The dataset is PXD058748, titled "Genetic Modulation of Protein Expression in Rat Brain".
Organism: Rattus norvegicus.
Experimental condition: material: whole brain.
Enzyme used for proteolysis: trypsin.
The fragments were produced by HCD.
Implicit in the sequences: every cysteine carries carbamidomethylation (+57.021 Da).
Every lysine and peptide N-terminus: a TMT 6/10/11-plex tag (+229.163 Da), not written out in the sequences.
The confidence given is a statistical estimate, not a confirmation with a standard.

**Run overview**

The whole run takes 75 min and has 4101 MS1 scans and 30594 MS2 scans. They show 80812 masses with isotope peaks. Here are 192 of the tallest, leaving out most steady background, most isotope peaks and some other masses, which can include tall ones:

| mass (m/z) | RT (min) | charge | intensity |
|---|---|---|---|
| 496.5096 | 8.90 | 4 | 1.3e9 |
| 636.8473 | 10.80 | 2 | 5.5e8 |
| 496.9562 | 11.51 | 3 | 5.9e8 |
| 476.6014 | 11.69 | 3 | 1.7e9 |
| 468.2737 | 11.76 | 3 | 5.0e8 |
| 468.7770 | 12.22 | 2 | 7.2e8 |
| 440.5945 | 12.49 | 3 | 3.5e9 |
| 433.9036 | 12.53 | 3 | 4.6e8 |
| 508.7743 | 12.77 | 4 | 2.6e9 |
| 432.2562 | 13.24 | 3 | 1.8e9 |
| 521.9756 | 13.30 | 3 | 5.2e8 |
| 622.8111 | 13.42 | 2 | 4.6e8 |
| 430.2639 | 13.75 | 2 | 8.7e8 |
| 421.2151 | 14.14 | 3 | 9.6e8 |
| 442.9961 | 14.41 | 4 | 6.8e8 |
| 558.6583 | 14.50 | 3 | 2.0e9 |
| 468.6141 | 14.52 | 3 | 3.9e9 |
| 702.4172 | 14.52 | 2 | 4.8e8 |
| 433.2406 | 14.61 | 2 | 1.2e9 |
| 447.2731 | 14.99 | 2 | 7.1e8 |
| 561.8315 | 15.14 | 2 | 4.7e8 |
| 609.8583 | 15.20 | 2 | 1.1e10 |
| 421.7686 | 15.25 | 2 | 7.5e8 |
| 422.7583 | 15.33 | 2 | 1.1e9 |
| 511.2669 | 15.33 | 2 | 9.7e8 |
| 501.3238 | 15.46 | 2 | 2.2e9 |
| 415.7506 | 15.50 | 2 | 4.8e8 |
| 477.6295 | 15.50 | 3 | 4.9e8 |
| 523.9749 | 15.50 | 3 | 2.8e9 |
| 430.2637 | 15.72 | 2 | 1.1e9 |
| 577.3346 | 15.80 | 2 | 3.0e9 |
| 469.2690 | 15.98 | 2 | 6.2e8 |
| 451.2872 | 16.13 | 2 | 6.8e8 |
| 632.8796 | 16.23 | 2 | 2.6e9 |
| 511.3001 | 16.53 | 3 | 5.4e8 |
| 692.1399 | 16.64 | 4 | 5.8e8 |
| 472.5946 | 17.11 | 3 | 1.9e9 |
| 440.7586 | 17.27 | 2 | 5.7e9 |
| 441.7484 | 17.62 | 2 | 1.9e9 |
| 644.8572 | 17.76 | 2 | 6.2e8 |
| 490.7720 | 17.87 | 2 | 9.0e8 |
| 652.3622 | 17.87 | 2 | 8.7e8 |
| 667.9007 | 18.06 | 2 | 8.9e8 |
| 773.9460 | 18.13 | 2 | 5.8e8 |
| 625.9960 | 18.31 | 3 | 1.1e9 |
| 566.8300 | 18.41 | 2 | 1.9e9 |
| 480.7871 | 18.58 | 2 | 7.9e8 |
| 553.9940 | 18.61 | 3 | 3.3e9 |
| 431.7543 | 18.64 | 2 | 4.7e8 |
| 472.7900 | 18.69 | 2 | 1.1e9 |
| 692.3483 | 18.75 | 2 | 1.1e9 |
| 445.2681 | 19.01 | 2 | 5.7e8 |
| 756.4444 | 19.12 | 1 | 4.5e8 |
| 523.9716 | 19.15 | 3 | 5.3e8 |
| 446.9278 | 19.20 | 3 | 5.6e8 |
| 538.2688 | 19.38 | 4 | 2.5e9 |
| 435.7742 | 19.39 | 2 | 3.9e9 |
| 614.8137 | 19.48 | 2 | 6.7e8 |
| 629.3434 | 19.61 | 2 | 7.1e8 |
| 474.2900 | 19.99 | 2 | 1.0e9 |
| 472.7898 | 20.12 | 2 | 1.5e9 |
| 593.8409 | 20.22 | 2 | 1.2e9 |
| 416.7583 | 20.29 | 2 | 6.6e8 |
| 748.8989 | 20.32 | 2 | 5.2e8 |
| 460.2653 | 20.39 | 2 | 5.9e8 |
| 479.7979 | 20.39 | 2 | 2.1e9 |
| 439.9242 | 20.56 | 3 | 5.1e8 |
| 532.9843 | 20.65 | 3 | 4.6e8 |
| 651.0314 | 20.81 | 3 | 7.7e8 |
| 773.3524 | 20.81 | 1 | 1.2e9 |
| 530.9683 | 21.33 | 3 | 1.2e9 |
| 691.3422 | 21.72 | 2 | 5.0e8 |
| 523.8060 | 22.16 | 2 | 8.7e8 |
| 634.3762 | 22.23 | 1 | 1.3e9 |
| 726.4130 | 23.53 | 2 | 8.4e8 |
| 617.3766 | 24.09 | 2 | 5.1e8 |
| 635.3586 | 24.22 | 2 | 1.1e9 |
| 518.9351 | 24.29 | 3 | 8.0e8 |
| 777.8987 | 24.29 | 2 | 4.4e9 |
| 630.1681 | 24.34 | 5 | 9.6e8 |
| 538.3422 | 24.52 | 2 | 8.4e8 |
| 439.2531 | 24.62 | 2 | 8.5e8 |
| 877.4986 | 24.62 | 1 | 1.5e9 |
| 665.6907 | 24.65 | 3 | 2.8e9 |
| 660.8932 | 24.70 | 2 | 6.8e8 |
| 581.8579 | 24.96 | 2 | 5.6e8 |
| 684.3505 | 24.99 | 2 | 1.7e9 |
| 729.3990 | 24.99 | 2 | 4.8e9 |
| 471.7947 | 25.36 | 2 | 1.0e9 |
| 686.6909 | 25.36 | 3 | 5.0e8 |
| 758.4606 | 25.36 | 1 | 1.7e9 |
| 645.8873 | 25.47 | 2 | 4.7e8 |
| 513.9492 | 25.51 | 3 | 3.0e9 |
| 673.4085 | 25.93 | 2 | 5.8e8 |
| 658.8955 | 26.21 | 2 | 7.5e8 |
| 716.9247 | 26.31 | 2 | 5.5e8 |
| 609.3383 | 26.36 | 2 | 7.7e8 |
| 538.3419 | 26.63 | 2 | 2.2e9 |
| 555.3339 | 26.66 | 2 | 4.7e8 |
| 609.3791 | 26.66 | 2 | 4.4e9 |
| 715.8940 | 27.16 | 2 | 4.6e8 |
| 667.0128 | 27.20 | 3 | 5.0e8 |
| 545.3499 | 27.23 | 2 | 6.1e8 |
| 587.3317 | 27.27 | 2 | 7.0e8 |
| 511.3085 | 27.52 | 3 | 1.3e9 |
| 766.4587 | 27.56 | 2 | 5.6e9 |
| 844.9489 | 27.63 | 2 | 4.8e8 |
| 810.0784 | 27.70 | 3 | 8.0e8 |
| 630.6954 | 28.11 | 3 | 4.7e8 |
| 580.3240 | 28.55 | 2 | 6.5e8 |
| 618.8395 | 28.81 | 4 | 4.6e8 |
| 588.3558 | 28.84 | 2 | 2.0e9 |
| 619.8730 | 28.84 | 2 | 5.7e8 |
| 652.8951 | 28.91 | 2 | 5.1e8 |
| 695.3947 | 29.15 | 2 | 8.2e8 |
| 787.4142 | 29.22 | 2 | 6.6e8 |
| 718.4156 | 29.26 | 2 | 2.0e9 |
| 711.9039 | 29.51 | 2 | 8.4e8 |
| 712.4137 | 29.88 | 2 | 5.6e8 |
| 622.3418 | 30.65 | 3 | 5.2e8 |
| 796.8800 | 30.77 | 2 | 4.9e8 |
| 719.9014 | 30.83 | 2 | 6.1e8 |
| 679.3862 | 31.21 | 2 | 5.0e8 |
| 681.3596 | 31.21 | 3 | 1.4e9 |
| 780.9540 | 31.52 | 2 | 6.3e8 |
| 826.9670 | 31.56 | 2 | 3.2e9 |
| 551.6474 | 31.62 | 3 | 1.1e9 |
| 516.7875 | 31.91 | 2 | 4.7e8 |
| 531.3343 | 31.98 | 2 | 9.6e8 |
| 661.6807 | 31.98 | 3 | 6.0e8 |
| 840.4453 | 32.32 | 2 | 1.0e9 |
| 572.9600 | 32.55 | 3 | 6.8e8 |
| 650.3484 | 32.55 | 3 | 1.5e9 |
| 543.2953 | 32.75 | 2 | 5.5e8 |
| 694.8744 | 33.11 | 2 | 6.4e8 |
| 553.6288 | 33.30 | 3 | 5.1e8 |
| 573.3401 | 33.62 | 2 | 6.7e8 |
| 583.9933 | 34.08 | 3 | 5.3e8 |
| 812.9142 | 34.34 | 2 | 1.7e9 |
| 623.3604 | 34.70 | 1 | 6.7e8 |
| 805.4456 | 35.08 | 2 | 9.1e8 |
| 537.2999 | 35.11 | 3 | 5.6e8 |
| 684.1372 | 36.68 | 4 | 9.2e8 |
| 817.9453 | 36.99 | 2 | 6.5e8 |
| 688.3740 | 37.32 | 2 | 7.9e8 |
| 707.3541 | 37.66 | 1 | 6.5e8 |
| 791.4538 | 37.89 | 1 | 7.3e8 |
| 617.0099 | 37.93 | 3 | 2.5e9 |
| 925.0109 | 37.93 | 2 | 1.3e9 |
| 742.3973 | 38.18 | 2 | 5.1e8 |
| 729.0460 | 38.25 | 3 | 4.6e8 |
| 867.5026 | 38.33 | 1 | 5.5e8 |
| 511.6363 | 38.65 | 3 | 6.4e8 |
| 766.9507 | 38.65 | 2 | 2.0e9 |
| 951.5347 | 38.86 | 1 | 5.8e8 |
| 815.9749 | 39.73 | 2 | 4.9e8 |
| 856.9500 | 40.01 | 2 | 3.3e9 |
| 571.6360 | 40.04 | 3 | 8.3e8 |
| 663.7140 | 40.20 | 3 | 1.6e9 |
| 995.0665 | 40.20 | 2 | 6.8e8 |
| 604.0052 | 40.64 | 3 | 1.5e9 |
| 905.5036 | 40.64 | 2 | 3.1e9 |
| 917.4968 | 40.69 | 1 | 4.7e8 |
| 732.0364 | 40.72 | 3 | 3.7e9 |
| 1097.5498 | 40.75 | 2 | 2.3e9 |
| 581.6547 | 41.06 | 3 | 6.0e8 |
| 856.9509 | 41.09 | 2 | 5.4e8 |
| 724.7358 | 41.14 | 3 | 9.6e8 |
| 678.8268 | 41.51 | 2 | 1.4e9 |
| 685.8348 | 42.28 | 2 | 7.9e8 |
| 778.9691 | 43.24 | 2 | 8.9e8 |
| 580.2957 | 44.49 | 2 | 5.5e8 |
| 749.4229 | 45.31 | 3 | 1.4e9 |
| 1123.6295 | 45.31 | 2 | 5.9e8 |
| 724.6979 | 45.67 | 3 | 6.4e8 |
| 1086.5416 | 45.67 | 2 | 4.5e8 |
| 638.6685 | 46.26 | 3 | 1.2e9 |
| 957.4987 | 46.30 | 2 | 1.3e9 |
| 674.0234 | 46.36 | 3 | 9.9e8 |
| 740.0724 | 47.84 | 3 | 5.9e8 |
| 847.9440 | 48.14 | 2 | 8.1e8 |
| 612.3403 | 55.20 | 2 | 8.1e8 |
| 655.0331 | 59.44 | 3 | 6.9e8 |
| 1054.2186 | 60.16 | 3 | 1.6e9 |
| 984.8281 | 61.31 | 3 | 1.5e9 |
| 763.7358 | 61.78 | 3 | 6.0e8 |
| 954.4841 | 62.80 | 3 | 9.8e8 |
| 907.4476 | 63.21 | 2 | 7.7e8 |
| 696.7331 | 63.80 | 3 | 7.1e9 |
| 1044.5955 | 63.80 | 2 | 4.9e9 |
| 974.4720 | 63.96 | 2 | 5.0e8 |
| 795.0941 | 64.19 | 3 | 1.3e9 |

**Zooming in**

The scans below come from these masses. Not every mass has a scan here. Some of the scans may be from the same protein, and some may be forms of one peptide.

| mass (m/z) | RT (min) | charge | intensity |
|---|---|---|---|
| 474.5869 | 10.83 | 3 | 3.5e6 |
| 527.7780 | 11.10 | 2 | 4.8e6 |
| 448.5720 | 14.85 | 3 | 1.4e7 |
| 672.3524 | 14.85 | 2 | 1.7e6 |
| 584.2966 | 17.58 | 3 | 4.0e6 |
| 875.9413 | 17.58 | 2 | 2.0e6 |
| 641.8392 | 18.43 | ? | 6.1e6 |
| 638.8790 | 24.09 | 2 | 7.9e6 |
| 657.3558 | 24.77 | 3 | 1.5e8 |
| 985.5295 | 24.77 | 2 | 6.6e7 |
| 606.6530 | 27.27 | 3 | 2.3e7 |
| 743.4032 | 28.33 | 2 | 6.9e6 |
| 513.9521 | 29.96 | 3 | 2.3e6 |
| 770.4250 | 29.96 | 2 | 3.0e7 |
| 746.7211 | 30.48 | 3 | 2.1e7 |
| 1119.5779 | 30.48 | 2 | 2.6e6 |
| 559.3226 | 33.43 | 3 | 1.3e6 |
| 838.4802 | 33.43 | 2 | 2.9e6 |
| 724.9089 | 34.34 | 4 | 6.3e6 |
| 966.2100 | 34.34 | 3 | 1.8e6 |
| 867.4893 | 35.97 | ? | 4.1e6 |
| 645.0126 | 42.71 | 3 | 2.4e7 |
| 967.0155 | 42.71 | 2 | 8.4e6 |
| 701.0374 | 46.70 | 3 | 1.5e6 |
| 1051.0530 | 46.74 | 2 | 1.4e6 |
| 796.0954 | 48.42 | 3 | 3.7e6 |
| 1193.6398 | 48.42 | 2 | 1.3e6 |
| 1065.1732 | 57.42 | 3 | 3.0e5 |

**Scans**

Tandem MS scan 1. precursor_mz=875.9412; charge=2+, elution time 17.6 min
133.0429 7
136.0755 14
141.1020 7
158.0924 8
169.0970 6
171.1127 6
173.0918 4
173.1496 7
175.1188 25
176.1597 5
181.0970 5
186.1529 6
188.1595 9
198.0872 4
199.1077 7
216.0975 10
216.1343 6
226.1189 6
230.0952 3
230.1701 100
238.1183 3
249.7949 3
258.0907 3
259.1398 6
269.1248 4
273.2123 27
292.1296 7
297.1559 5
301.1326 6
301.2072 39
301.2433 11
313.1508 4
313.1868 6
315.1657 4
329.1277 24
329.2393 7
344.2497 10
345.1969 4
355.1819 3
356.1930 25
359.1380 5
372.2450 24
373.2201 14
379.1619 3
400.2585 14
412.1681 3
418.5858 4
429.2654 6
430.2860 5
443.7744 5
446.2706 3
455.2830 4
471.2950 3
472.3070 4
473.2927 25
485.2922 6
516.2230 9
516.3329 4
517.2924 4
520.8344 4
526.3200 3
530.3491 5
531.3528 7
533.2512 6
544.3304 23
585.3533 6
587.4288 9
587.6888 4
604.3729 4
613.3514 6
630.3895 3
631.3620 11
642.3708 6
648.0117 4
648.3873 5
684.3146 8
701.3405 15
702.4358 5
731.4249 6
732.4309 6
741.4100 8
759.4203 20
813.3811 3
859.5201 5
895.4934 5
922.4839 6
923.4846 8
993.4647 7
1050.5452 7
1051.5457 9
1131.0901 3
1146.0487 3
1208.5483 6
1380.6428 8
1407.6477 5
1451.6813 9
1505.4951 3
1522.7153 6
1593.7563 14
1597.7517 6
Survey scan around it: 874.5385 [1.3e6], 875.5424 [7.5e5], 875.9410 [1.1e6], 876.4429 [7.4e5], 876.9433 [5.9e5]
Fragment assignments: 175.1188 y(1), 373.2201 y(3), 533.2512 y(4), 701.3405 y(6), 301.2072 b(1), 372.2450 b(2), 473.2927 b(3), 544.3304 b(4), 631.3620 b(5), 759.4203 b(6), 922.4839 b(7), 1050.5452 b(8), 158.0924 y(1)-NH3, 259.1398 y(2)-NH3, 356.1930 y(3)-NH3, 516.2230 y(4)-NH3, 684.3146 y(6)-NH3, 455.2830 b(3)-H2O, 526.3200 b(4)-H2O, 613.3514 b(5)-H2O, 741.4100 b(6)-H2O, 273.2123 a(1), 344.2497 a(2), 516.3329 a(4), 731.4249 a(6), 297.1559 internal QPA, 329.1277 internal PAC, 359.1380 internal CPT, 379.1619 internal SQY, 133.0429 C(cam) immonium, 136.0755 Y immonium, 230.1701 whole tag, 1051.5457 b(8) M+1
ID: AATASQYQPACPTR
Conf.: very high
Protein: Protein N-terminal glutamine amidohydrolase (Ntaq1, Q5BJV9)

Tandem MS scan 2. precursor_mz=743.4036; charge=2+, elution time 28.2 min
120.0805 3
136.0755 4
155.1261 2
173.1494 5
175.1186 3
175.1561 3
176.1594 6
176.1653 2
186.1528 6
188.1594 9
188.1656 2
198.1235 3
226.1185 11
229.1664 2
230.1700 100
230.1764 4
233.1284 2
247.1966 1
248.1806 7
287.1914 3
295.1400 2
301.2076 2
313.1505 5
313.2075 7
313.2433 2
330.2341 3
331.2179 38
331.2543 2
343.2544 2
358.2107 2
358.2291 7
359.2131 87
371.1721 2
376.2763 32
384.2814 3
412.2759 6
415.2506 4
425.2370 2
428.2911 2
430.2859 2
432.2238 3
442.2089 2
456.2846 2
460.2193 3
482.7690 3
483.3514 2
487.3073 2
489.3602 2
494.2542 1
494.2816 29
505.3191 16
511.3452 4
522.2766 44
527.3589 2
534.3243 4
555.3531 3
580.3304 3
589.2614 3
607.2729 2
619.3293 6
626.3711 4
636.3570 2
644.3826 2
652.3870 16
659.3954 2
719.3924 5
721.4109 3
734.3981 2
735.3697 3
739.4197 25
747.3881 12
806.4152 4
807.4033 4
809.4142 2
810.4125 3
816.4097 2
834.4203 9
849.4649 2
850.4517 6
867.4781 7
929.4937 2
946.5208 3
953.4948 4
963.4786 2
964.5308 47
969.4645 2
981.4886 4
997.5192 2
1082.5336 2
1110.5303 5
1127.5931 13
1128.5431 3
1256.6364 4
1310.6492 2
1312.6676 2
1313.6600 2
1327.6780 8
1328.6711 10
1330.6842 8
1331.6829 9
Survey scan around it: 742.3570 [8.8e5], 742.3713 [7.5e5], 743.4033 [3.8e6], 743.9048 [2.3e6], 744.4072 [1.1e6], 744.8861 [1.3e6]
Fragment assignments: 376.2763 y(1), 505.3191 y(2), 652.3870 y(3), 739.4197 y(4), 867.4781 y(5), 964.5308 y(6), 482.7690 y(6)++, 1127.5931 y(7), 359.2131 b(1), 522.2766 b(2), 619.3293 b(3), 747.3881 b(4), 834.4203 b(5), 981.4886 b(6), 1110.5303 b(7), 487.3073 y(2)-H2O, 721.4109 y(4)-H2O, 849.4649 y(5)-H2O, 850.4517 y(5)-NH3, 425.2370 y(5)-H2O++, 946.5208 y(6)-H2O, 816.4097 b(5)-H2O, 963.4786 b(6)-H2O, 331.2179 a(1), 494.2816 a(2), 719.3924 a(4), 953.4948 a(6), 1082.5336 a(7), 734.3981 p-H2O++, 198.1235 internal PQ-CO, 226.1185 internal PQ, 295.1400 internal PQS-H2O, 313.1505 internal PQS, 460.2193 internal PQSF, 589.2614 internal PQSFE, 120.0805 F immonium, 136.0755 Y immonium, 230.1700 whole tag
ID: EYPQSFEK
Conf.: very high
Protein: SH3 and multiple ankyrin repeat domains protein 1 (Shank1, Q9WV48)

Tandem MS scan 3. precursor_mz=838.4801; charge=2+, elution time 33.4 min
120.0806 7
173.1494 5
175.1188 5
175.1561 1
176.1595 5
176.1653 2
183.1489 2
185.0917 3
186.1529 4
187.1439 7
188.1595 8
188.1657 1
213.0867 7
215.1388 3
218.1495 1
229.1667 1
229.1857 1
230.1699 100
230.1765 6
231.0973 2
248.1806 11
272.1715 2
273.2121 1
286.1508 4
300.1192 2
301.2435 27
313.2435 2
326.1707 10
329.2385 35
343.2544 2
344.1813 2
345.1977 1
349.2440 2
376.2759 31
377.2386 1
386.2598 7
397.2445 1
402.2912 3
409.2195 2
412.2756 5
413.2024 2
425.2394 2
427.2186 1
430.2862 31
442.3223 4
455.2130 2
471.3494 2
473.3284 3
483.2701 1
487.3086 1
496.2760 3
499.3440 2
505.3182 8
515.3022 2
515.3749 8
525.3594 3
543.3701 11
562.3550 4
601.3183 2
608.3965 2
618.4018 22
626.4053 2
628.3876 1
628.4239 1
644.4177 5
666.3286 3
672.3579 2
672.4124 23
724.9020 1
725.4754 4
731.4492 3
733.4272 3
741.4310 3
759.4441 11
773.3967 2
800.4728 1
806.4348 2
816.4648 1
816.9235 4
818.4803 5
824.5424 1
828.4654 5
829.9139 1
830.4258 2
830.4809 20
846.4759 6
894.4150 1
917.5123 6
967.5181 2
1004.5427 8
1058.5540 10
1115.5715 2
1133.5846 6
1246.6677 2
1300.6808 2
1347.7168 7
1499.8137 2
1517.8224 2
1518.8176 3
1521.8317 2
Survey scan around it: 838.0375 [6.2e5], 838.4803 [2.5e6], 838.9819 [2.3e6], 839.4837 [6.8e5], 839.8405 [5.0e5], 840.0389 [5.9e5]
Fragment assignments: 376.2759 y(1), 505.3182 y(2), 618.4018 y(3), 733.4272 y(4), 830.4809 y(5), 917.5123 y(6), 1004.5427 y(7), 1133.5846 y(8), 1246.6677 y(9), 1347.7168 y(10), 329.2385 b(1), 430.2862 b(2), 543.3701 b(3), 672.4124 b(4), 759.4441 b(5), 846.4759 b(6), 1058.5540 b(8), 1300.6808 b(10), 487.3086 y(2)-H2O, 1115.5715 y(8)-H2O, 412.2756 b(2)-H2O, 525.3594 b(3)-H2O, 741.4310 b(5)-H2O, 828.4654 b(6)-H2O, 301.2435 a(1), 402.2912 a(2), 515.3749 a(3), 644.4177 a(4), 731.4492 a(5), 818.4803 a(6), 185.0917 internal SP, 187.1439 internal TI-CO, 213.0867 internal PD, 215.1388 internal TI, 300.1192 internal SPD, 326.1707 internal PDL, 344.1813 internal TIE, 413.2024 internal SPDL, 455.2130 internal PDLE, 230.1699 whole tag
ID: VTIESSPDLEK
Conf.: very high
Protein: Microtubule-associated protein 7 (Map7, A0ABK0L9L9)

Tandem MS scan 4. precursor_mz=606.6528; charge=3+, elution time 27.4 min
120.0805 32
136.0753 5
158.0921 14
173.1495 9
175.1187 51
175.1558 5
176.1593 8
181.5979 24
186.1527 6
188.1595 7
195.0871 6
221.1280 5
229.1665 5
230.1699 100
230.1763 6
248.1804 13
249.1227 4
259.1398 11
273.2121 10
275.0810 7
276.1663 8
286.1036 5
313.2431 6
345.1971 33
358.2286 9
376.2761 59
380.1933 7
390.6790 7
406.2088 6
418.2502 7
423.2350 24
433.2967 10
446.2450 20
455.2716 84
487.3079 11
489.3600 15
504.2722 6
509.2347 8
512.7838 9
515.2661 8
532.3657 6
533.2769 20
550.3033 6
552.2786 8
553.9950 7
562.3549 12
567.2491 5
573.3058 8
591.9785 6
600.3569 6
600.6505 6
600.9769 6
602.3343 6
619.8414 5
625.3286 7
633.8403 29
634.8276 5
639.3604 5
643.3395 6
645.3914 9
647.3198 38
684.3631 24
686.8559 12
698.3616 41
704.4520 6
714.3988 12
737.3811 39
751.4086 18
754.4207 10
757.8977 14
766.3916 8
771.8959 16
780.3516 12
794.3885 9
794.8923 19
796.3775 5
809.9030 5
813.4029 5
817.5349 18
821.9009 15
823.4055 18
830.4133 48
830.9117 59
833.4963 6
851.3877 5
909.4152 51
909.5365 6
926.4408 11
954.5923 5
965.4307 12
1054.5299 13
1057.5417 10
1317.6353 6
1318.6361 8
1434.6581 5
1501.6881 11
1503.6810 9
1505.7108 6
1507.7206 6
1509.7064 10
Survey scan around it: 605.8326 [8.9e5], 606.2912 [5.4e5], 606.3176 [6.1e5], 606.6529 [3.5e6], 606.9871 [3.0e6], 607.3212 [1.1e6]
Fragment assignments: 175.1187 y(1), 276.1663 y(2), 423.2350 y(3), 552.2786 y(4), 909.5365 y(5), 455.2716 y(5)++, 512.7838 y(6)++, 643.3395 y(8)++, 686.8559 y(9)++, 737.3811 y(10)++, 345.1971 b(1), 446.2450 b(2), 533.2769 b(3), 647.3198 b(4), 794.3885 b(5), 909.4152 b(6), 633.8403 b(7)++, 698.3616 b(8)++, 771.8959 b(9)++, 158.0921 y(1)-NH3, 259.1398 y(2)-NH3, 406.2088 y(3)-NH3, 504.2722 y(6)-NH3++, 634.8276 y(8)-NH3++, 515.2661 b(3)-H2O, 625.3286 b(7)-NH3++, 418.2502 a(2), 766.3916 a(5), 600.6505 p-H2O+++, 600.9769 p-NH3+++, 221.1280 internal FT-CO, 249.1227 internal FT, 487.3079 internal KE, 602.3343 internal DKE, 120.0805 F immonium, 230.1699 whole tag
ID: DTSNFDKEFTR
Conf.: very high
Protein: Protein kinase C beta type (Prkcb, P68403)

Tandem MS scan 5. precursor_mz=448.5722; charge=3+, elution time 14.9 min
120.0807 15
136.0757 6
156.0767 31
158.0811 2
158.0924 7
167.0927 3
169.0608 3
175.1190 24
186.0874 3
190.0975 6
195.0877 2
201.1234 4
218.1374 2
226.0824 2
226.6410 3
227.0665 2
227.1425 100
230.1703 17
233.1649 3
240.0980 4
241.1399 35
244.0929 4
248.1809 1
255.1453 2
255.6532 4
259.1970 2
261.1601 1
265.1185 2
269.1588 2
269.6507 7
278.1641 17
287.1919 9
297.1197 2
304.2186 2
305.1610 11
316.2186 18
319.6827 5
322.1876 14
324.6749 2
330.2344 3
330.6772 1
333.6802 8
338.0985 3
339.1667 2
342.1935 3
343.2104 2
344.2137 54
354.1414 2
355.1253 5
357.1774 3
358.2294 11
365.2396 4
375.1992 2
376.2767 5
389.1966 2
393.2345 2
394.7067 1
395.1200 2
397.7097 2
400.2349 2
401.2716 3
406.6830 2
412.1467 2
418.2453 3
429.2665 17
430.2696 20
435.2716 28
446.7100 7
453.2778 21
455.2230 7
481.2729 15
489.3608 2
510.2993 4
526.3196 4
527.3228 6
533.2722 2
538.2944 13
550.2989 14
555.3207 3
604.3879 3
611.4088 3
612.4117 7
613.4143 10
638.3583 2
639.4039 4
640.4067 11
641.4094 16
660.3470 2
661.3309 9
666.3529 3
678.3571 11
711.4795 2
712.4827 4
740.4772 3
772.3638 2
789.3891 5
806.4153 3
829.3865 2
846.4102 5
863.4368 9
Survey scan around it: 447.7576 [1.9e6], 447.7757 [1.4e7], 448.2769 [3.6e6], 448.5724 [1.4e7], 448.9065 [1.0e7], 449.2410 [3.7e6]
Fragment assignments: 175.1190 y(1), 322.1876 y(2), 435.2716 y(3), 218.1374 y(3)++, 550.2989 y(4), 678.3571 y(5), 806.4153 y(6), 863.4368 y(7), 287.1919 b(1), 344.2137 b(2), 481.2729 b(3), 241.1399 b(3)++, 538.2944 b(4), 269.6507 b(4)++, 666.3529 b(5), 333.6802 b(5)++, 397.7097 b(6)++, 455.2230 b(7)++, 158.0924 y(1)-NH3, 305.1610 y(2)-NH3, 418.2453 y(3)-NH3, 533.2722 y(4)-NH3, 660.3470 y(5)-H2O, 661.3309 y(5)-NH3, 330.6772 y(5)-H2O++, 789.3891 y(6)-NH3, 394.7067 y(6)-H2O++, 846.4102 y(7)-NH3, 324.6749 b(5)-H2O++, 389.1966 b(6)-NH3++, 446.7100 b(7)-NH3++, 259.1970 a(1), 316.2186 a(2), 453.2778 a(3), 510.2993 a(4), 638.3583 a(5), 167.0927 internal GH-CO, 186.0874 internal GQ, 195.0877 internal GH, 233.1649 internal LF-CO, 244.0929 internal QD, 261.1601 internal LF, 357.1774 internal QDL, 120.0807 F immonium, 230.1703 whole tag
ID: GGHGQQDLFR
Conf.: very high
Protein: Potential RabGAP (Tbc1d10a, Q566D9)

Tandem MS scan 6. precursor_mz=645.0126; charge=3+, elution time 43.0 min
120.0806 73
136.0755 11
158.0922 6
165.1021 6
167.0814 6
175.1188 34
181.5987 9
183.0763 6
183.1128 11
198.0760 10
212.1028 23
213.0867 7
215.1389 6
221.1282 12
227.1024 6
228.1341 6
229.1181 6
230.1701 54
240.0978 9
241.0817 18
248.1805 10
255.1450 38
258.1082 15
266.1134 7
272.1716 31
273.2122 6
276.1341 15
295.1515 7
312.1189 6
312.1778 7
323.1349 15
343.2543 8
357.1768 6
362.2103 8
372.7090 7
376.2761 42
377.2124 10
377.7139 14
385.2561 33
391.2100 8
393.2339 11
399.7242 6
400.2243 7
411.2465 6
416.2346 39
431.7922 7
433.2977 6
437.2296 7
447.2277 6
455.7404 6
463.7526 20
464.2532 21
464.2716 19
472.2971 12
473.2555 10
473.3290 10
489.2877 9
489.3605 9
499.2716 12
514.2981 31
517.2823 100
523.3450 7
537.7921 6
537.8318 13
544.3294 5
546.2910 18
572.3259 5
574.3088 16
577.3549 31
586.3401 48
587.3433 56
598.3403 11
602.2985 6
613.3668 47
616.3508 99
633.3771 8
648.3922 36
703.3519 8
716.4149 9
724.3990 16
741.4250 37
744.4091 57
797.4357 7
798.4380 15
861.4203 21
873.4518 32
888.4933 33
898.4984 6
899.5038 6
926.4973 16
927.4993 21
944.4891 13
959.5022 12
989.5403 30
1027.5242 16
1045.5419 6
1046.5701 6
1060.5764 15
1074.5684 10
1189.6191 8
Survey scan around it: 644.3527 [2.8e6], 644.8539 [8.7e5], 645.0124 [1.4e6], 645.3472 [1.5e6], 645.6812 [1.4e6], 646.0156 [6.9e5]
Fragment assignments: 175.1188 y(1), 272.1716 y(2), 385.2561 y(3), 514.2981 y(4), 613.3668 y(5), 741.4250 y(6), 888.4933 y(7), 989.5403 y(8), 1060.5764 y(9), 1189.6191 y(10), 416.2346 b(2), 517.2823 b(3), 616.3508 b(4), 744.4091 b(5), 873.4518 b(6), 944.4891 b(7), 1045.5419 b(8), 158.0922 y(1)-NH3, 255.1450 y(2)-NH3, 724.3990 y(6)-NH3, 362.2103 y(6)-H2O++, 499.2716 b(3)-H2O, 598.3403 b(4)-H2O, 1027.5242 b(8)-H2O, 273.2122 a(1), 489.2877 a(3), 716.4149 a(5), 228.1341 internal VQ, 229.1181 internal VE, 240.0978 internal QE-H2O, 258.1082 internal QE, 276.1341 internal FQ, 357.1768 internal VQE, 120.0806 F immonium, 230.1701 whole tag
ID: ADTVQEATFQVELPR
Conf.: very high
Protein: Inter alpha-trypsin inhibitor, heavy chain 4 (Itih4, F7EYF5)

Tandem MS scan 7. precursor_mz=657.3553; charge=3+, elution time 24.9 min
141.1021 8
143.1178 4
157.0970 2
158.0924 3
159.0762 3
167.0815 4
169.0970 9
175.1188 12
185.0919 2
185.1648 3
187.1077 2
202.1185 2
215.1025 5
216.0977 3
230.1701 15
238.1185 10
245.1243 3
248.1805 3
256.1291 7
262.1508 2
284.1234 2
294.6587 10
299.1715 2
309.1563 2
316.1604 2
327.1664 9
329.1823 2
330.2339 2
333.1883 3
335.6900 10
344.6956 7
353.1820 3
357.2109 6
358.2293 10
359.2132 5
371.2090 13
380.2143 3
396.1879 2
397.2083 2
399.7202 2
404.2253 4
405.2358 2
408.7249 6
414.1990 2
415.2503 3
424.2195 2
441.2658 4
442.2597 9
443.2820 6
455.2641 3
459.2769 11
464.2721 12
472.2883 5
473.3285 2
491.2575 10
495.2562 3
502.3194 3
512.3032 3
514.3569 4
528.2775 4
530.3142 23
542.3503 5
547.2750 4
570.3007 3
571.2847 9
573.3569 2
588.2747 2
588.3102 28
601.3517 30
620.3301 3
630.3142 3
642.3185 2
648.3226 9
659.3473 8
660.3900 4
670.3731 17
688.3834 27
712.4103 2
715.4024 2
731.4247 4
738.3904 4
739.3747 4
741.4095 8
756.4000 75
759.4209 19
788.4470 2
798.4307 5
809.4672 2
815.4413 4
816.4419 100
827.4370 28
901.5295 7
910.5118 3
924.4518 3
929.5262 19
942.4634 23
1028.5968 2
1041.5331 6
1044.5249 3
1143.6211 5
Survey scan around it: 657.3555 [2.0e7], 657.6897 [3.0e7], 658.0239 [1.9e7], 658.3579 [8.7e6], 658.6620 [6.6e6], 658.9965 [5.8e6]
Fragment assignments: 175.1188 y(1), 262.1508 y(2), 333.1883 y(3), 404.2253 y(4), 491.2575 y(5), 588.3102 y(6), 294.6587 y(6)++, 659.3473 y(7), 756.4000 y(8), 827.4370 y(9), 942.4634 y(10), 1041.5331 y(11), 358.2293 b(1), 459.2769 b(2), 530.3142 b(3), 601.3517 b(4), 688.3834 b(5), 759.4209 b(6), 816.4419 b(7), 929.5262 b(8), 1028.5968 b(9), 1143.6211 b(10), 158.0924 y(1)-NH3, 245.1243 y(2)-NH3, 316.1604 y(3)-NH3, 570.3007 y(6)-H2O, 571.2847 y(6)-NH3, 642.3185 y(7)-NH3, 738.3904 y(8)-H2O, 739.3747 y(8)-NH3, 924.4518 y(10)-H2O, 441.2658 b(2)-H2O, 512.3032 b(3)-H2O, 670.3731 b(5)-H2O, 741.4095 b(6)-H2O, 798.4307 b(7)-H2O, 330.2339 a(1), 502.3194 a(3), 573.3569 a(4), 660.3900 a(5), 731.4247 a(6), 788.4470 a(7), 901.5295 a(8), 141.1021 internal AP-CO, 157.0970 internal PS-CO, 159.0762 internal AS, 167.0815 internal PS-H2O, 169.0970 internal AP, 185.0919 internal PS, 187.1077 internal VD-CO, 215.1025 internal VD, 216.0977 internal SAG, 238.1185 internal APS-H2O, 256.1291 internal APS, 284.1234 internal DAP, 327.1664 internal APSA, 329.1823 internal SAGL, 353.1820 internal PAPS, 414.1990 internal PSAAS, 424.2195 internal PAPSA, 495.2562 internal PAPSAA, 230.1701 whole tag
ID: QTAASAGLVDAPAPSAASR
Conf.: very high
Protein: Synapsin-2 (Syn2, Q63537)
Looks chimeric with: EMGTPLADTPTRPVTR, 3+, precursor 657.69. Ions: 472.2883 y(4), 547.2750 b(3), 648.3226 b(4), 1044.5249 b(8)

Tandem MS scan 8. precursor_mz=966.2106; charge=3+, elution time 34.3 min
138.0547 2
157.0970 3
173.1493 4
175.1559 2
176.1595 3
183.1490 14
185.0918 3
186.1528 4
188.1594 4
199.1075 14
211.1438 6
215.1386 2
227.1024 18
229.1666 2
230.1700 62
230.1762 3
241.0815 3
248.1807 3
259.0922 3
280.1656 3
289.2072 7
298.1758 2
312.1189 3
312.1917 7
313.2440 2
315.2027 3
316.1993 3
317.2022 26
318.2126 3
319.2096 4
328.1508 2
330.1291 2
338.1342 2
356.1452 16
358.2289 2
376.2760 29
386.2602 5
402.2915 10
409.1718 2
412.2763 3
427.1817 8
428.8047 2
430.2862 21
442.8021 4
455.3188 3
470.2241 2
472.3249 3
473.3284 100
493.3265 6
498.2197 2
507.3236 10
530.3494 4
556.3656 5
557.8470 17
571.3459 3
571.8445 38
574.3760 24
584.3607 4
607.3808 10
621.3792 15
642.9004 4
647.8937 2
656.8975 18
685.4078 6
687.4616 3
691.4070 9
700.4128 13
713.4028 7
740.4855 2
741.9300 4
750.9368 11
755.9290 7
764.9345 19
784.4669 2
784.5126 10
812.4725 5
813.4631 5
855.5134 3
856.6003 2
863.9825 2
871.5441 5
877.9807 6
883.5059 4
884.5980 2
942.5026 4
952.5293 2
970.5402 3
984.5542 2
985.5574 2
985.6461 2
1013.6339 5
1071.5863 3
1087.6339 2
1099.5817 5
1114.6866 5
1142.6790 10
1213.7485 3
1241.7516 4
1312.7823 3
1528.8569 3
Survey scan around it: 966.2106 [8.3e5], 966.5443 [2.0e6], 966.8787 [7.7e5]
Fragment assignments: 376.2760 y(1), 473.3284 y(2), 574.3760 y(3), 687.4616 y(4), 784.5126 y(5), 871.5441 y(6), 317.2022 b(1), 430.2862 b(2), 884.5980 b(4), 442.8021 b(4)++, 1013.6339 b(5), 507.3236 b(5)++, 1142.6790 b(6), 571.8445 b(6)++, 1241.7516 b(7), 621.3792 b(7)++, 1312.7823 b(8), 656.8975 b(8)++, 700.4128 b(9)++, 1528.8569 b(10), 764.9345 b(10)++, 813.4631 b(11)++, 877.9807 b(12)++, 942.5026 b(13)++, 455.3188 y(2)-H2O, 556.3656 y(3)-H2O, 412.2763 b(2)-H2O, 647.8937 b(8)-H2O++, 691.4070 b(9)-H2O++, 755.9290 b(10)-H2O++, 289.2072 a(1), 402.2915 a(2), 856.6003 a(4), 985.6461 a(5), 1114.6866 a(6), 1213.7485 a(7), 157.0970 internal SP-CO, 183.1490 internal LP-CO, 185.0918 internal SP, 199.1075 internal TP, 211.1438 internal LP, 215.1386 internal IT, 227.1024 internal EP, 241.0815 internal EE-H2O, 259.0922 internal EE, 280.1656 internal SPI-H2O, 298.1758 internal SPI, 312.1189 internal EEA-H2O, 312.1917 internal PIT, 330.1291 internal EEA, 338.1342 internal EPE-H2O, 356.1452 internal EPE, 427.1817 internal PEEA, 498.2197 internal PEEAA, 584.3607 internal PKE, 713.4028 internal PKEE, 812.4725 internal PKEEV, 883.5059 internal PKEEVA, 230.1700 whole tag
ID: SLPKEEVASEPEEAASPITPK
Conf.: very high
Protein: Nucleolar protein 56 (Nop56, F7FCF9)

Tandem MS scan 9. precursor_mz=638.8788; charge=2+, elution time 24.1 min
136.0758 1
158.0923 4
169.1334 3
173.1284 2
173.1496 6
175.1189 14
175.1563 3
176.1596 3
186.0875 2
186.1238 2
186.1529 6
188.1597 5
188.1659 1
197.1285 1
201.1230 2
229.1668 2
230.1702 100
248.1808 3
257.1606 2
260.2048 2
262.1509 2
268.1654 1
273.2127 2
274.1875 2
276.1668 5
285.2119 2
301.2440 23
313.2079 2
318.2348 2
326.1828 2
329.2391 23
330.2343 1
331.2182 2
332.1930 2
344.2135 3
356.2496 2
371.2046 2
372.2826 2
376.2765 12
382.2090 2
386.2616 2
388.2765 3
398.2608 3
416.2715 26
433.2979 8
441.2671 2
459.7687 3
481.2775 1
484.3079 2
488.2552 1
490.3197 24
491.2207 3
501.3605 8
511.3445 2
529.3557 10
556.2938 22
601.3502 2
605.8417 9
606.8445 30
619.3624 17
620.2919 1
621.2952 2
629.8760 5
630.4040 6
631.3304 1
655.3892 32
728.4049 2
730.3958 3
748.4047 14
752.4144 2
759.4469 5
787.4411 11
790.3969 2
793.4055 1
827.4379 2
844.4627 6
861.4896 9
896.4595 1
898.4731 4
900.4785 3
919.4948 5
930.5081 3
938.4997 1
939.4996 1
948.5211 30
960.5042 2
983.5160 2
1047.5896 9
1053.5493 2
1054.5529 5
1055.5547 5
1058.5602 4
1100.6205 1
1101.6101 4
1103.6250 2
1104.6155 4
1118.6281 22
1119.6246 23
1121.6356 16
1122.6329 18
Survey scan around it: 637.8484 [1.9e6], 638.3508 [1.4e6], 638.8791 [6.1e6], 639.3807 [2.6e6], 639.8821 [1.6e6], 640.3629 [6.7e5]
Fragment assignments: 376.2765 y(1), 433.2979 y(2), 490.3197 y(3), 619.3624 y(4), 748.4047 y(5), 861.4896 y(6), 948.5211 y(7), 329.2391 b(1), 416.2715 b(2), 529.3557 b(3), 787.4411 b(5), 844.4627 b(6), 601.3502 y(4)-H2O, 730.3958 y(5)-H2O, 930.5081 y(7)-H2O, 398.2608 b(2)-H2O, 511.3445 b(3)-H2O, 301.2440 a(1), 388.2765 a(2), 501.3605 a(3), 759.4469 a(5), 629.8760 p-H2O++, 230.1702 whole tag
ID: VSLEEGGK
Conf.: very high
Protein: Protein Aster-A (Gramd1a, Q3KR56)

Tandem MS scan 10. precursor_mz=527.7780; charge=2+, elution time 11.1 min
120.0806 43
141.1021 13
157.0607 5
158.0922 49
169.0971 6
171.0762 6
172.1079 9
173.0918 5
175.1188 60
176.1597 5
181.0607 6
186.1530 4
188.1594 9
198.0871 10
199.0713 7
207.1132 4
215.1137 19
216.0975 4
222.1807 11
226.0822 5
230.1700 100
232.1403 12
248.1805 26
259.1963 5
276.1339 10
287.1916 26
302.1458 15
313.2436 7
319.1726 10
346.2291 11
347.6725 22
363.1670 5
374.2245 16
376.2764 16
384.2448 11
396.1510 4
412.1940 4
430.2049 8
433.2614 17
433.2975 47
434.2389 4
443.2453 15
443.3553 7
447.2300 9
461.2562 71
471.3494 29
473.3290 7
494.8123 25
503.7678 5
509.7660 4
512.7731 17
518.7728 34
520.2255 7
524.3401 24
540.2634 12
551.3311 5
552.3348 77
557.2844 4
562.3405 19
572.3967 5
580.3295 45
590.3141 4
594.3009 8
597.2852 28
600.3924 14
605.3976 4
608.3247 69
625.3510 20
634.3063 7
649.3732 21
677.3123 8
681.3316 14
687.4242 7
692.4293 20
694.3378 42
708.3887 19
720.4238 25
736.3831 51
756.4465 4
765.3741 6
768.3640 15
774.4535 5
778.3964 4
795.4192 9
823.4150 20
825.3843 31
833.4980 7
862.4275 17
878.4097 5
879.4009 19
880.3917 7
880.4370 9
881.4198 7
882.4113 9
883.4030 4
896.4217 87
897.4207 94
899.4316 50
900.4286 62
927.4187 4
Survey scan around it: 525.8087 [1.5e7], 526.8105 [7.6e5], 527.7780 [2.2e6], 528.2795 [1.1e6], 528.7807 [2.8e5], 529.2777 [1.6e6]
Fragment assignments: 175.1188 y(1), 232.1403 y(2), 319.1726 y(3), 447.2300 y(4), 594.3009 y(5), 681.3316 y(6), 768.3640 y(7), 287.1916 b(1), 374.2245 b(2), 461.2562 b(3), 608.3247 b(4), 736.3831 b(5), 823.4150 b(6), 880.4370 b(7), 158.0922 y(1)-NH3, 215.1137 y(2)-NH3, 302.1458 y(3)-NH3, 430.2049 y(4)-NH3, 443.2453 b(3)-H2O, 590.3141 b(4)-H2O, 862.4275 b(7)-H2O, 259.1963 a(1), 346.2291 a(2), 433.2614 a(3), 580.3295 a(4), 708.3887 a(5), 795.4192 a(6), 518.7728 p-H2O++, 363.1670 internal SFQ, 120.0806 F immonium, 230.1700 whole tag
ID: GSSFQSGR
Conf.: very high
Protein: Exocyst complex component 2 (Exoc2, O54921)

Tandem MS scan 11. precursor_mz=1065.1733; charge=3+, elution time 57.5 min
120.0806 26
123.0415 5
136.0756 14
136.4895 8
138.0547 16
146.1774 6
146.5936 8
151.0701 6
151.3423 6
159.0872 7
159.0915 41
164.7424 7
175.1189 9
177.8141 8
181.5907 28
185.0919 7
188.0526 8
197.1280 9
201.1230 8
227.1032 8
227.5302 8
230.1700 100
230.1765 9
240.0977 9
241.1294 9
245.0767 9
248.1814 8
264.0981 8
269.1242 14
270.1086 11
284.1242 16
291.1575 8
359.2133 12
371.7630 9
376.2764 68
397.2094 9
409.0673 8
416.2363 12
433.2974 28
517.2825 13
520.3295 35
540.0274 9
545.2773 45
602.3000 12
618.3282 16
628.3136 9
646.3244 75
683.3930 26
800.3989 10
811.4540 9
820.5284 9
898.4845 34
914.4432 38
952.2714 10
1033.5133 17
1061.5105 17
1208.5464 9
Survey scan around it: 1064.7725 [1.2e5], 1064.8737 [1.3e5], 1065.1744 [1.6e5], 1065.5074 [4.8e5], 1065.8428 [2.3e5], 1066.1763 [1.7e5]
Fragment assignments: 376.2764 y(1), 433.2974 y(2), 520.3295 y(3), 683.3930 y(4), 811.4540 y(5), 898.4845 y(6), 359.2133 b(1), 416.2363 b(2), 545.2773 b(3), 646.3244 b(4), 800.3989 b(6), 914.4432 b(7), 1061.5105 b(8), 1208.5464 b(9), 628.3136 b(4)-H2O, 517.2825 a(3), 618.3282 a(4), 1033.5133 a(8), 201.1230 internal LS, 245.0767 internal ED, 269.1242 internal PGN, 120.0806 F immonium, 136.0756 Y immonium, 159.0915 W immonium, 230.1700 whole tag
ID: EGETPGNFM(+15.99)EDEQWLSSISQYSGK
Conf.: very high
Protein: SPARC/osteonectin, cwcv and kazal like domains proteoglycan 2 (Spock2, A0ABK0M3A9)

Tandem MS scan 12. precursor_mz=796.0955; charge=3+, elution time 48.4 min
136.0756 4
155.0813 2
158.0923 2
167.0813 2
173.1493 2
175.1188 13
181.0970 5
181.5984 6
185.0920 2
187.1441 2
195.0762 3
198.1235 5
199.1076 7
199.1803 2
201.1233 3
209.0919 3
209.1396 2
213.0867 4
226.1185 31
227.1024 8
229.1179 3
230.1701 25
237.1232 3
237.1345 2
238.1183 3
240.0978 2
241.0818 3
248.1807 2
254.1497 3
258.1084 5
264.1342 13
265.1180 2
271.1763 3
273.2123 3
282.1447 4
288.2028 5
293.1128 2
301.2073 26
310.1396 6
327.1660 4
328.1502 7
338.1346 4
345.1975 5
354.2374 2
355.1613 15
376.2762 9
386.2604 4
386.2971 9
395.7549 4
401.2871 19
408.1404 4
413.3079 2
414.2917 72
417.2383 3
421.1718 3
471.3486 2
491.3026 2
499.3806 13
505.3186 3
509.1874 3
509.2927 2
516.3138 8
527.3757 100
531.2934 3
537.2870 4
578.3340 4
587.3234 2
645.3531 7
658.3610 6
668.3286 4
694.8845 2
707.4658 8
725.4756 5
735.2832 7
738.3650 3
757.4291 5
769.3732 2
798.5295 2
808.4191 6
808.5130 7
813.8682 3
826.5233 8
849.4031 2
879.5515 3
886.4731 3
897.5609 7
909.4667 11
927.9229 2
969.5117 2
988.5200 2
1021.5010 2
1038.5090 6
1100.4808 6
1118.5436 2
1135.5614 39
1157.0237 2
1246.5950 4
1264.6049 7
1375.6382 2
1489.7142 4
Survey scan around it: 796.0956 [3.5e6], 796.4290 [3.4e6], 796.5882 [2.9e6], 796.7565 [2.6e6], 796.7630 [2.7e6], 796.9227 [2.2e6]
Fragment assignments: 175.1188 y(1), 288.2028 y(2), 401.2871 y(3), 516.3138 y(4), 645.3531 y(5), 808.4191 y(6), 909.4667 y(7), 1038.5090 y(8), 1135.5614 y(9), 1264.6049 y(10), 1489.7142 y(12), 301.2073 b(1), 414.2917 b(2), 527.3757 b(3), 725.4756 b(5), 826.5233 b(6), 897.5609 b(7), 158.0923 y(1)-NH3, 271.1763 y(2)-NH3, 1118.5436 y(9)-NH3, 1246.5950 y(10)-H2O, 1375.6382 y(11)-NH3, 707.4658 b(5)-H2O, 808.5130 b(6)-H2O, 879.5515 b(7)-H2O, 273.2123 a(1), 386.2971 a(2), 499.3806 a(3), 798.5295 a(6), 181.0970 internal PT-H2O, 198.1235 internal PQ-CO, 199.1076 internal PT, 201.1233 internal DI-CO, 209.0919 internal EP-H2O, 226.1185 internal PQ, 227.1024 internal EP, 229.1179 internal DI, 237.1232 internal TY-CO, 240.0978 internal QE-H2O, 258.1084 internal QE, 265.1180 internal TY, 293.1128 internal YE, 310.1396 internal PET-H2O, 328.1502 internal PET, 355.1613 internal PQE, 408.1404 internal YED, 509.1874 internal TYED, 735.2832 internal PETYED, 136.0756 Y immonium, 230.1701 whole tag
ID: ALIPTTAPQEPETYEDIIR
Conf.: very high
Protein: Aromatic-L-amino-acid decarboxylase (Ddc, P14173)

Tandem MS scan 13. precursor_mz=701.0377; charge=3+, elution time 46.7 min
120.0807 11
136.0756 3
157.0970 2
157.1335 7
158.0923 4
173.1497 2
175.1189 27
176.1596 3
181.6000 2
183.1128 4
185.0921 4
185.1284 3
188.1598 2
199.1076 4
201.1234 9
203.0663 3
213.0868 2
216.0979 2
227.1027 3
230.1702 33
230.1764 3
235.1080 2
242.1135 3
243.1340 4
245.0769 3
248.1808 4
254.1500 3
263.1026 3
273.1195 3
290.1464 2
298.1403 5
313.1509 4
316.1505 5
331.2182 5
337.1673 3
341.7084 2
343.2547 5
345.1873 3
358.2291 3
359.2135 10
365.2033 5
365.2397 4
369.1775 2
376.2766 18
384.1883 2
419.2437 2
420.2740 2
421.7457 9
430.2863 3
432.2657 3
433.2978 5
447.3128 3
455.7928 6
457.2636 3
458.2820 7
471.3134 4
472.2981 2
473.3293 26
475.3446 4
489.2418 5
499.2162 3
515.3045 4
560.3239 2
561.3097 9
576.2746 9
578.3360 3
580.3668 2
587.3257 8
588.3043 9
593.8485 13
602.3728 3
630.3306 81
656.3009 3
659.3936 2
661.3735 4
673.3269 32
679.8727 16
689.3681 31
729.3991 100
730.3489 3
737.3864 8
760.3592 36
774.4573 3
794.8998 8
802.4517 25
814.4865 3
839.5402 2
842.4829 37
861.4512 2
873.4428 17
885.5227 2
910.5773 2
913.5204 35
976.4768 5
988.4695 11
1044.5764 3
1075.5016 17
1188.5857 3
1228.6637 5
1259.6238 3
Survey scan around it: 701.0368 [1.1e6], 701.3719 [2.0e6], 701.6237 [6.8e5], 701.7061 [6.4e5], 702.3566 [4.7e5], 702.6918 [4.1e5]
Fragment assignments: 175.1189 y(1), 290.1464 y(2), 489.2418 y(5), 576.2746 y(6), 673.3269 y(7), 337.1673 y(7)++, 760.3592 y(8), 873.4428 y(9), 988.4695 y(10), 1075.5016 y(11), 1188.5857 y(12), 1259.6238 y(13), 359.2135 b(1), 458.2820 b(2), 515.3045 b(3), 630.3306 b(4), 729.3991 b(5), 842.4829 b(6), 913.5204 b(7), 1228.6637 b(10), 158.0923 y(1)-NH3, 273.1195 y(2)-NH3, 656.3009 y(7)-NH3, 331.2182 a(1), 430.2863 a(2), 814.4865 a(6), 885.5227 a(7), 157.0970 internal VG, 157.1335 internal IA-CO, 183.1128 internal LS-H2O, 185.0921 internal SP, 185.1284 internal IA, 201.1234 internal LS, 203.0663 internal SD, 216.0979 internal SGA, 242.1135 internal PSG, 298.1403 internal LSD-H2O, 313.1509 internal PSGA, 316.1505 internal LSD, 384.1883 internal PSGAA, 499.2162 internal PSGAAD, 230.1702 whole tag
ID: EVGDVIALSDISPSGAADR
Conf.: very high
Protein: Protein Aster-A (Gramd1a, Q3KR56)

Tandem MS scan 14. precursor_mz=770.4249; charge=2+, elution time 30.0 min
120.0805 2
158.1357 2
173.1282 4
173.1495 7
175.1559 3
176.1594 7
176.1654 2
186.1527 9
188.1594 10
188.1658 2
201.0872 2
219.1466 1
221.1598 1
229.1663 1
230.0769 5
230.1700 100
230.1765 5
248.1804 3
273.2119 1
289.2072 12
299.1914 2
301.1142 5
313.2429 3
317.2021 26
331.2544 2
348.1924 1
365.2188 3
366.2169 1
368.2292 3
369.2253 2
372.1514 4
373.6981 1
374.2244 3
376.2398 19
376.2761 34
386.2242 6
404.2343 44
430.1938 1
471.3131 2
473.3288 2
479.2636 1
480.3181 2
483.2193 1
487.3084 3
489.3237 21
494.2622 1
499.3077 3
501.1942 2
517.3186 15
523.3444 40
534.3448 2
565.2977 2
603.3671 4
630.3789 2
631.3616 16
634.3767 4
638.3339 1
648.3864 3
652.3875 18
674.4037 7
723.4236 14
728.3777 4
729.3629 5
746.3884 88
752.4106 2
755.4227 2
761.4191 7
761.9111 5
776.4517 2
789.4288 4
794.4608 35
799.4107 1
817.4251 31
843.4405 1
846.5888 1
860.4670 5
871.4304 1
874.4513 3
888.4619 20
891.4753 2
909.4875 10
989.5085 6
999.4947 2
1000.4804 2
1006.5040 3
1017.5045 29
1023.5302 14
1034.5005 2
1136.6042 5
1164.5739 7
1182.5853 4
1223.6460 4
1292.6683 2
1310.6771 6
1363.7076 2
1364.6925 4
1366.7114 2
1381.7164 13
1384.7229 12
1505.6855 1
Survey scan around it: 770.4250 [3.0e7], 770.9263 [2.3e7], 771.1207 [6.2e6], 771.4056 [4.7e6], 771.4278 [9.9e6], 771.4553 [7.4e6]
Fragment assignments: 376.2761 y(1), 523.3444 y(2), 652.3875 y(3), 723.4236 y(4), 794.4608 y(5), 909.4875 y(6), 1023.5302 y(7), 1136.6042 y(8), 1223.6460 y(9), 317.2021 b(1), 404.2343 b(2), 517.3186 b(3), 631.3616 b(4), 746.3884 b(5), 817.4251 b(6), 888.4619 b(7), 1017.5045 b(8), 1164.5739 b(9), 634.3767 y(3)-H2O, 776.4517 y(5)-H2O, 891.4753 y(6)-H2O, 1006.5040 y(7)-NH3, 386.2242 b(2)-H2O, 499.3077 b(3)-H2O, 728.3777 b(5)-H2O, 729.3629 b(5)-NH3, 799.4107 b(6)-H2O, 871.4304 b(7)-NH3, 999.4947 b(8)-H2O, 1000.4804 b(8)-NH3, 289.2072 a(1), 376.2398 a(2), 489.3237 a(3), 603.3671 a(4), 789.4288 a(6), 860.4670 a(7), 989.5085 a(8), 761.4191 p-H2O++, 761.9111 p-NH3++, 201.0872 internal AE, 230.0769 internal ND, 301.1142 internal NDA, 372.1514 internal NDAA, 430.1938 internal SIND, 120.0805 F immonium, 230.1700 whole tag
ID: SSINDAAEFK
Conf.: very high
Protein: Unconventional myosin-Id (Myo1d, Q63357)

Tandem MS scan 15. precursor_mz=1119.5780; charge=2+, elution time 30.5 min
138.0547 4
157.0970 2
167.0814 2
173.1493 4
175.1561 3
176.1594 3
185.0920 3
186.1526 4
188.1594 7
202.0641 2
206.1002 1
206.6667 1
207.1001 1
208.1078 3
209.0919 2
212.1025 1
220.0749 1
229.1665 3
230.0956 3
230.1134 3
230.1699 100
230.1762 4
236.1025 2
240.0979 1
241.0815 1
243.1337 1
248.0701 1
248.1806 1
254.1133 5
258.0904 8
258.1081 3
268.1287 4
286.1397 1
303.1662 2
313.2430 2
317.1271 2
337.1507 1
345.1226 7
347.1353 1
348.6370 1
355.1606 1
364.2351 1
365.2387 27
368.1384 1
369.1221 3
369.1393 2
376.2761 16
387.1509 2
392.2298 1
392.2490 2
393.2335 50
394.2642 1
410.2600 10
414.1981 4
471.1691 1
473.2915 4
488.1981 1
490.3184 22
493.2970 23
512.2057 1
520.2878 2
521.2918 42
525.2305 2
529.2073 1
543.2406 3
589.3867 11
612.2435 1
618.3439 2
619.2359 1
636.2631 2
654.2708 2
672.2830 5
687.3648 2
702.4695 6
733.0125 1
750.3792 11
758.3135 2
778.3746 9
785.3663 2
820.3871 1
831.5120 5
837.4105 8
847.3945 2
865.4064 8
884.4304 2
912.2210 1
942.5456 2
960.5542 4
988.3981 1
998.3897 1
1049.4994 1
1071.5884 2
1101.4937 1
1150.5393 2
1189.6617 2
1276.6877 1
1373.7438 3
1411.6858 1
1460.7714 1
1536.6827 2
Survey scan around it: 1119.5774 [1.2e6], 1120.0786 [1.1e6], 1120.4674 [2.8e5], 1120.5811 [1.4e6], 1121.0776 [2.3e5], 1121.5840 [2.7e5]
Fragment assignments: 376.2761 y(1), 490.3184 y(2), 589.3867 y(3), 702.4695 y(4), 831.5120 y(5), 960.5542 y(6), 1189.6617 y(8), 1276.6877 y(9), 1373.7438 y(10), 1460.7714 y(11), 393.2335 b(1), 521.2918 b(2), 618.3439 b(3), 778.3746 b(4), 865.4064 b(5), 1049.4994 b(7), 1150.5393 b(8), 1536.6827 b(11), 473.2915 y(2)-NH3, 942.5456 y(6)-H2O, 1071.5884 y(7)-NH3, 847.3945 b(5)-H2O, 365.2387 a(1), 493.2970 a(2), 750.3792 a(4), 837.4105 a(5), 157.0970 internal SP-CO, 167.0814 internal SP-H2O, 185.0920 internal SP, 212.1025 internal TQ-H2O, 220.0749 internal CS-CO, 230.0956 internal PC-CO, 230.1134 internal TQ, 240.0979 internal QE-H2O, 243.1337 internal EL, 248.0701 internal CS, 258.0904 internal PC, 258.1081 internal QE, 268.1287 internal PST-H2O, 286.1397 internal PST, 345.1226 internal PCS, 369.1393 internal QEE-H2O, 387.1509 internal QEE, 414.1981 internal PSTQ, 488.1981 internal TQEE, 529.2073 internal PCSPS, 543.2406 internal PSTQE, 672.2830 internal PSTQEE, 230.1699 whole tag
ID: YQPCSPSTQEELVNK
Conf.: very high
Protein: Elongation factor G, mitochondrial (Gfm1, Q07803)

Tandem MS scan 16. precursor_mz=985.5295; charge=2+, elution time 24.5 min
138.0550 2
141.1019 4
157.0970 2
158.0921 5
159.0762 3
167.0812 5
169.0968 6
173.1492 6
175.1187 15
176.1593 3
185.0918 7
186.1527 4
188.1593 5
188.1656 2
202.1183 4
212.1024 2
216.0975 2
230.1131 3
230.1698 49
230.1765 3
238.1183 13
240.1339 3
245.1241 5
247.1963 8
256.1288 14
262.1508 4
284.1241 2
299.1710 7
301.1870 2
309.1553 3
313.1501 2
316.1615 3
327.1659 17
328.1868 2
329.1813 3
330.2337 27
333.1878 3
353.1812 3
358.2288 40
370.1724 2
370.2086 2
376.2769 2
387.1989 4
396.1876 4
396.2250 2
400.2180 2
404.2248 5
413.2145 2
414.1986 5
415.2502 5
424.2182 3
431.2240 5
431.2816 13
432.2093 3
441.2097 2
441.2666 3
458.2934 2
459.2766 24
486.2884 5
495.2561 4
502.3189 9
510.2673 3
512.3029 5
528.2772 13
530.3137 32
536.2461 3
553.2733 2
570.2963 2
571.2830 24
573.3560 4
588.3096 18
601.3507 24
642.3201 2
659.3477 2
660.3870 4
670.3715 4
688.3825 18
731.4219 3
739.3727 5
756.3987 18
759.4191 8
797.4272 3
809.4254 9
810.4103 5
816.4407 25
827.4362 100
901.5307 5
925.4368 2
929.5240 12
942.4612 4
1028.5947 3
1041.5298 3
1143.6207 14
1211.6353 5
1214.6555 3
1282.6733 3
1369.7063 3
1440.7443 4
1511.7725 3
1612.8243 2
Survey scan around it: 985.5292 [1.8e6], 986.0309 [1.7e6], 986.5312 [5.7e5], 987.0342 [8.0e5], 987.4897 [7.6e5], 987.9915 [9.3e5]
Same neutral mass as scan 7, in a different charge state and at about the same time. Recurring here: that scan's y(3), y(4), y(6), y(7), y(8), y(9), y(10) and y(11).
Fragment assignments: 175.1187 y(1), 262.1508 y(2), 333.1878 y(3), 404.2248 y(4), 588.3096 y(6), 659.3477 y(7), 756.3987 y(8), 827.4362 y(9), 942.4612 y(10), 1041.5298 y(11), 1211.6353 y(13), 1282.6733 y(14), 1369.7063 y(15), 1440.7443 y(16), 1511.7725 y(17), 1612.8243 y(18), 358.2288 b(1), 459.2766 b(2), 530.3137 b(3), 601.3507 b(4), 688.3825 b(5), 759.4191 b(6), 816.4407 b(7), 929.5240 b(8), 1028.5947 b(9), 1143.6207 b(10), 1214.6555 b(11), 158.0921 y(1)-NH3, 245.1241 y(2)-NH3, 316.1615 y(3)-NH3, 387.1989 y(4)-NH3, 570.2963 y(6)-H2O, 571.2830 y(6)-NH3, 642.3201 y(7)-NH3, 739.3727 y(8)-NH3, 809.4254 y(9)-H2O, 810.4103 y(9)-NH3, 925.4368 y(10)-NH3, 441.2666 b(2)-H2O, 512.3029 b(3)-H2O, 670.3715 b(5)-H2O, 330.2337 a(1), 431.2816 a(2), 502.3189 a(3), 573.3560 a(4), 660.3870 a(5), 731.4219 a(6), 901.5307 a(8), 141.1019 internal AP-CO, 157.0970 internal PS-CO, 159.0762 internal AS, 167.0812 internal PS-H2O, 169.0968 internal AP, 185.0918 internal PS, 212.1024 internal AAS-H2O, 216.0975 internal SAG, 230.1131 internal AAS, 238.1183 internal APS-H2O, 240.1339 internal APA, 256.1288 internal APS, 284.1241 internal DAP, 327.1659 internal APSA, 328.1868 internal LVD, 329.1813 internal SAGL, 353.1812 internal PAPS, 414.1986 internal PSAAS, 424.2182 internal PAPSA, 495.2561 internal PAPSAA, 230.1698 whole tag
ID: QTAASAGLVDAPAPSAASR
Conf.: very high
Protein: Synapsin-2 (Syn2, Q63537)

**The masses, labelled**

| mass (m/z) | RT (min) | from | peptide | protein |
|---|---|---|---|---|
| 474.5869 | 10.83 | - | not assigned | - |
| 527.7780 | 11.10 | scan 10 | GSSFQSGR | Exoc2 |
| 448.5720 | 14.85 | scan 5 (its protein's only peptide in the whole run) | GGHGQQDLFR | Tbc1d10a (rests on one peptide) |
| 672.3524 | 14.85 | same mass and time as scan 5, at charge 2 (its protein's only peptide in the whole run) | GGHGQQDLFR | Tbc1d10a (rests on one peptide) |
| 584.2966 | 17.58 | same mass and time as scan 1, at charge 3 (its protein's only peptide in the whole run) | AATASQYQPACPTR | Ntaq1 (rests on one peptide) |
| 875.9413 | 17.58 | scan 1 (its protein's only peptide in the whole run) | AATASQYQPACPTR | Ntaq1 (rests on one peptide) |
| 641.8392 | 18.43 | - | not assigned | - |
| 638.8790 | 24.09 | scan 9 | VSLEEGGK | Gramd1a |
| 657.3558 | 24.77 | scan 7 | QTAASAGLVDAPAPSAASR | Syn2 |
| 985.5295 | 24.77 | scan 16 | QTAASAGLVDAPAPSAASR | Syn2 |
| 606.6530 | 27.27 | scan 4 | DTSNFDKEFTR | Prkcb |
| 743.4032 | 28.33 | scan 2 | EYPQSFEK | Shank1 |
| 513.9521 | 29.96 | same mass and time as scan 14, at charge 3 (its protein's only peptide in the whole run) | SSINDAAEFK | Myo1d (rests on one peptide) |
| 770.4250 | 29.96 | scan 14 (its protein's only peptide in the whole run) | SSINDAAEFK | Myo1d (rests on one peptide) |
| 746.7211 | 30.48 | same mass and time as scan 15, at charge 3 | YQPCSPSTQEELVNK | Gfm1 |
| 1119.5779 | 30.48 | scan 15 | YQPCSPSTQEELVNK | Gfm1 |
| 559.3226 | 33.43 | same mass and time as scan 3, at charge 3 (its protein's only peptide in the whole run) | VTIESSPDLEK | Map7 (rests on one peptide) |
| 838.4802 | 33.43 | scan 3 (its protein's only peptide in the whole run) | VTIESSPDLEK | Map7 (rests on one peptide) |
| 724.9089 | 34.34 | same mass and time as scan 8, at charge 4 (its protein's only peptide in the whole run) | SLPKEEVASEPEEAASPITPK | Nop56 (rests on one peptide) |
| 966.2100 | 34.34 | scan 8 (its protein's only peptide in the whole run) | SLPKEEVASEPEEAASPITPK | Nop56 (rests on one peptide) |
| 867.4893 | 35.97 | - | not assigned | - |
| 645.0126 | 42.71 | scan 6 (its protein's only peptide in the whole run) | ADTVQEATFQVELPR | Itih4 (rests on one peptide) |
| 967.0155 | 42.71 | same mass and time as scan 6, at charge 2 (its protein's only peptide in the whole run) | ADTVQEATFQVELPR | Itih4 (rests on one peptide) |
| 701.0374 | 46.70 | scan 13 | EVGDVIALSDISPSGAADR | Gramd1a |
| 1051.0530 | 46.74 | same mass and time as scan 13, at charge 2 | EVGDVIALSDISPSGAADR | Gramd1a |
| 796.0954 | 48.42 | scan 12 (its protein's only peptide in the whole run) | ALIPTTAPQEPETYEDIIR | Ddc (rests on one peptide) |
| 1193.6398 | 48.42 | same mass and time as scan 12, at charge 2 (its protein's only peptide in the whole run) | ALIPTTAPQEPETYEDIIR | Ddc (rests on one peptide) |
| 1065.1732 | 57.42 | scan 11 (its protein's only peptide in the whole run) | EGETPGNFM(+15.99)EDEQWLSSISQYSGK | Spock2 (rests on one peptide) |

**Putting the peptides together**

- Scans 9 and 13: 2 peptides of Protein Aster-A (Gramd1a, Q3KR56). These scans cover residues 246-264 and 539-546 of its 723 residues.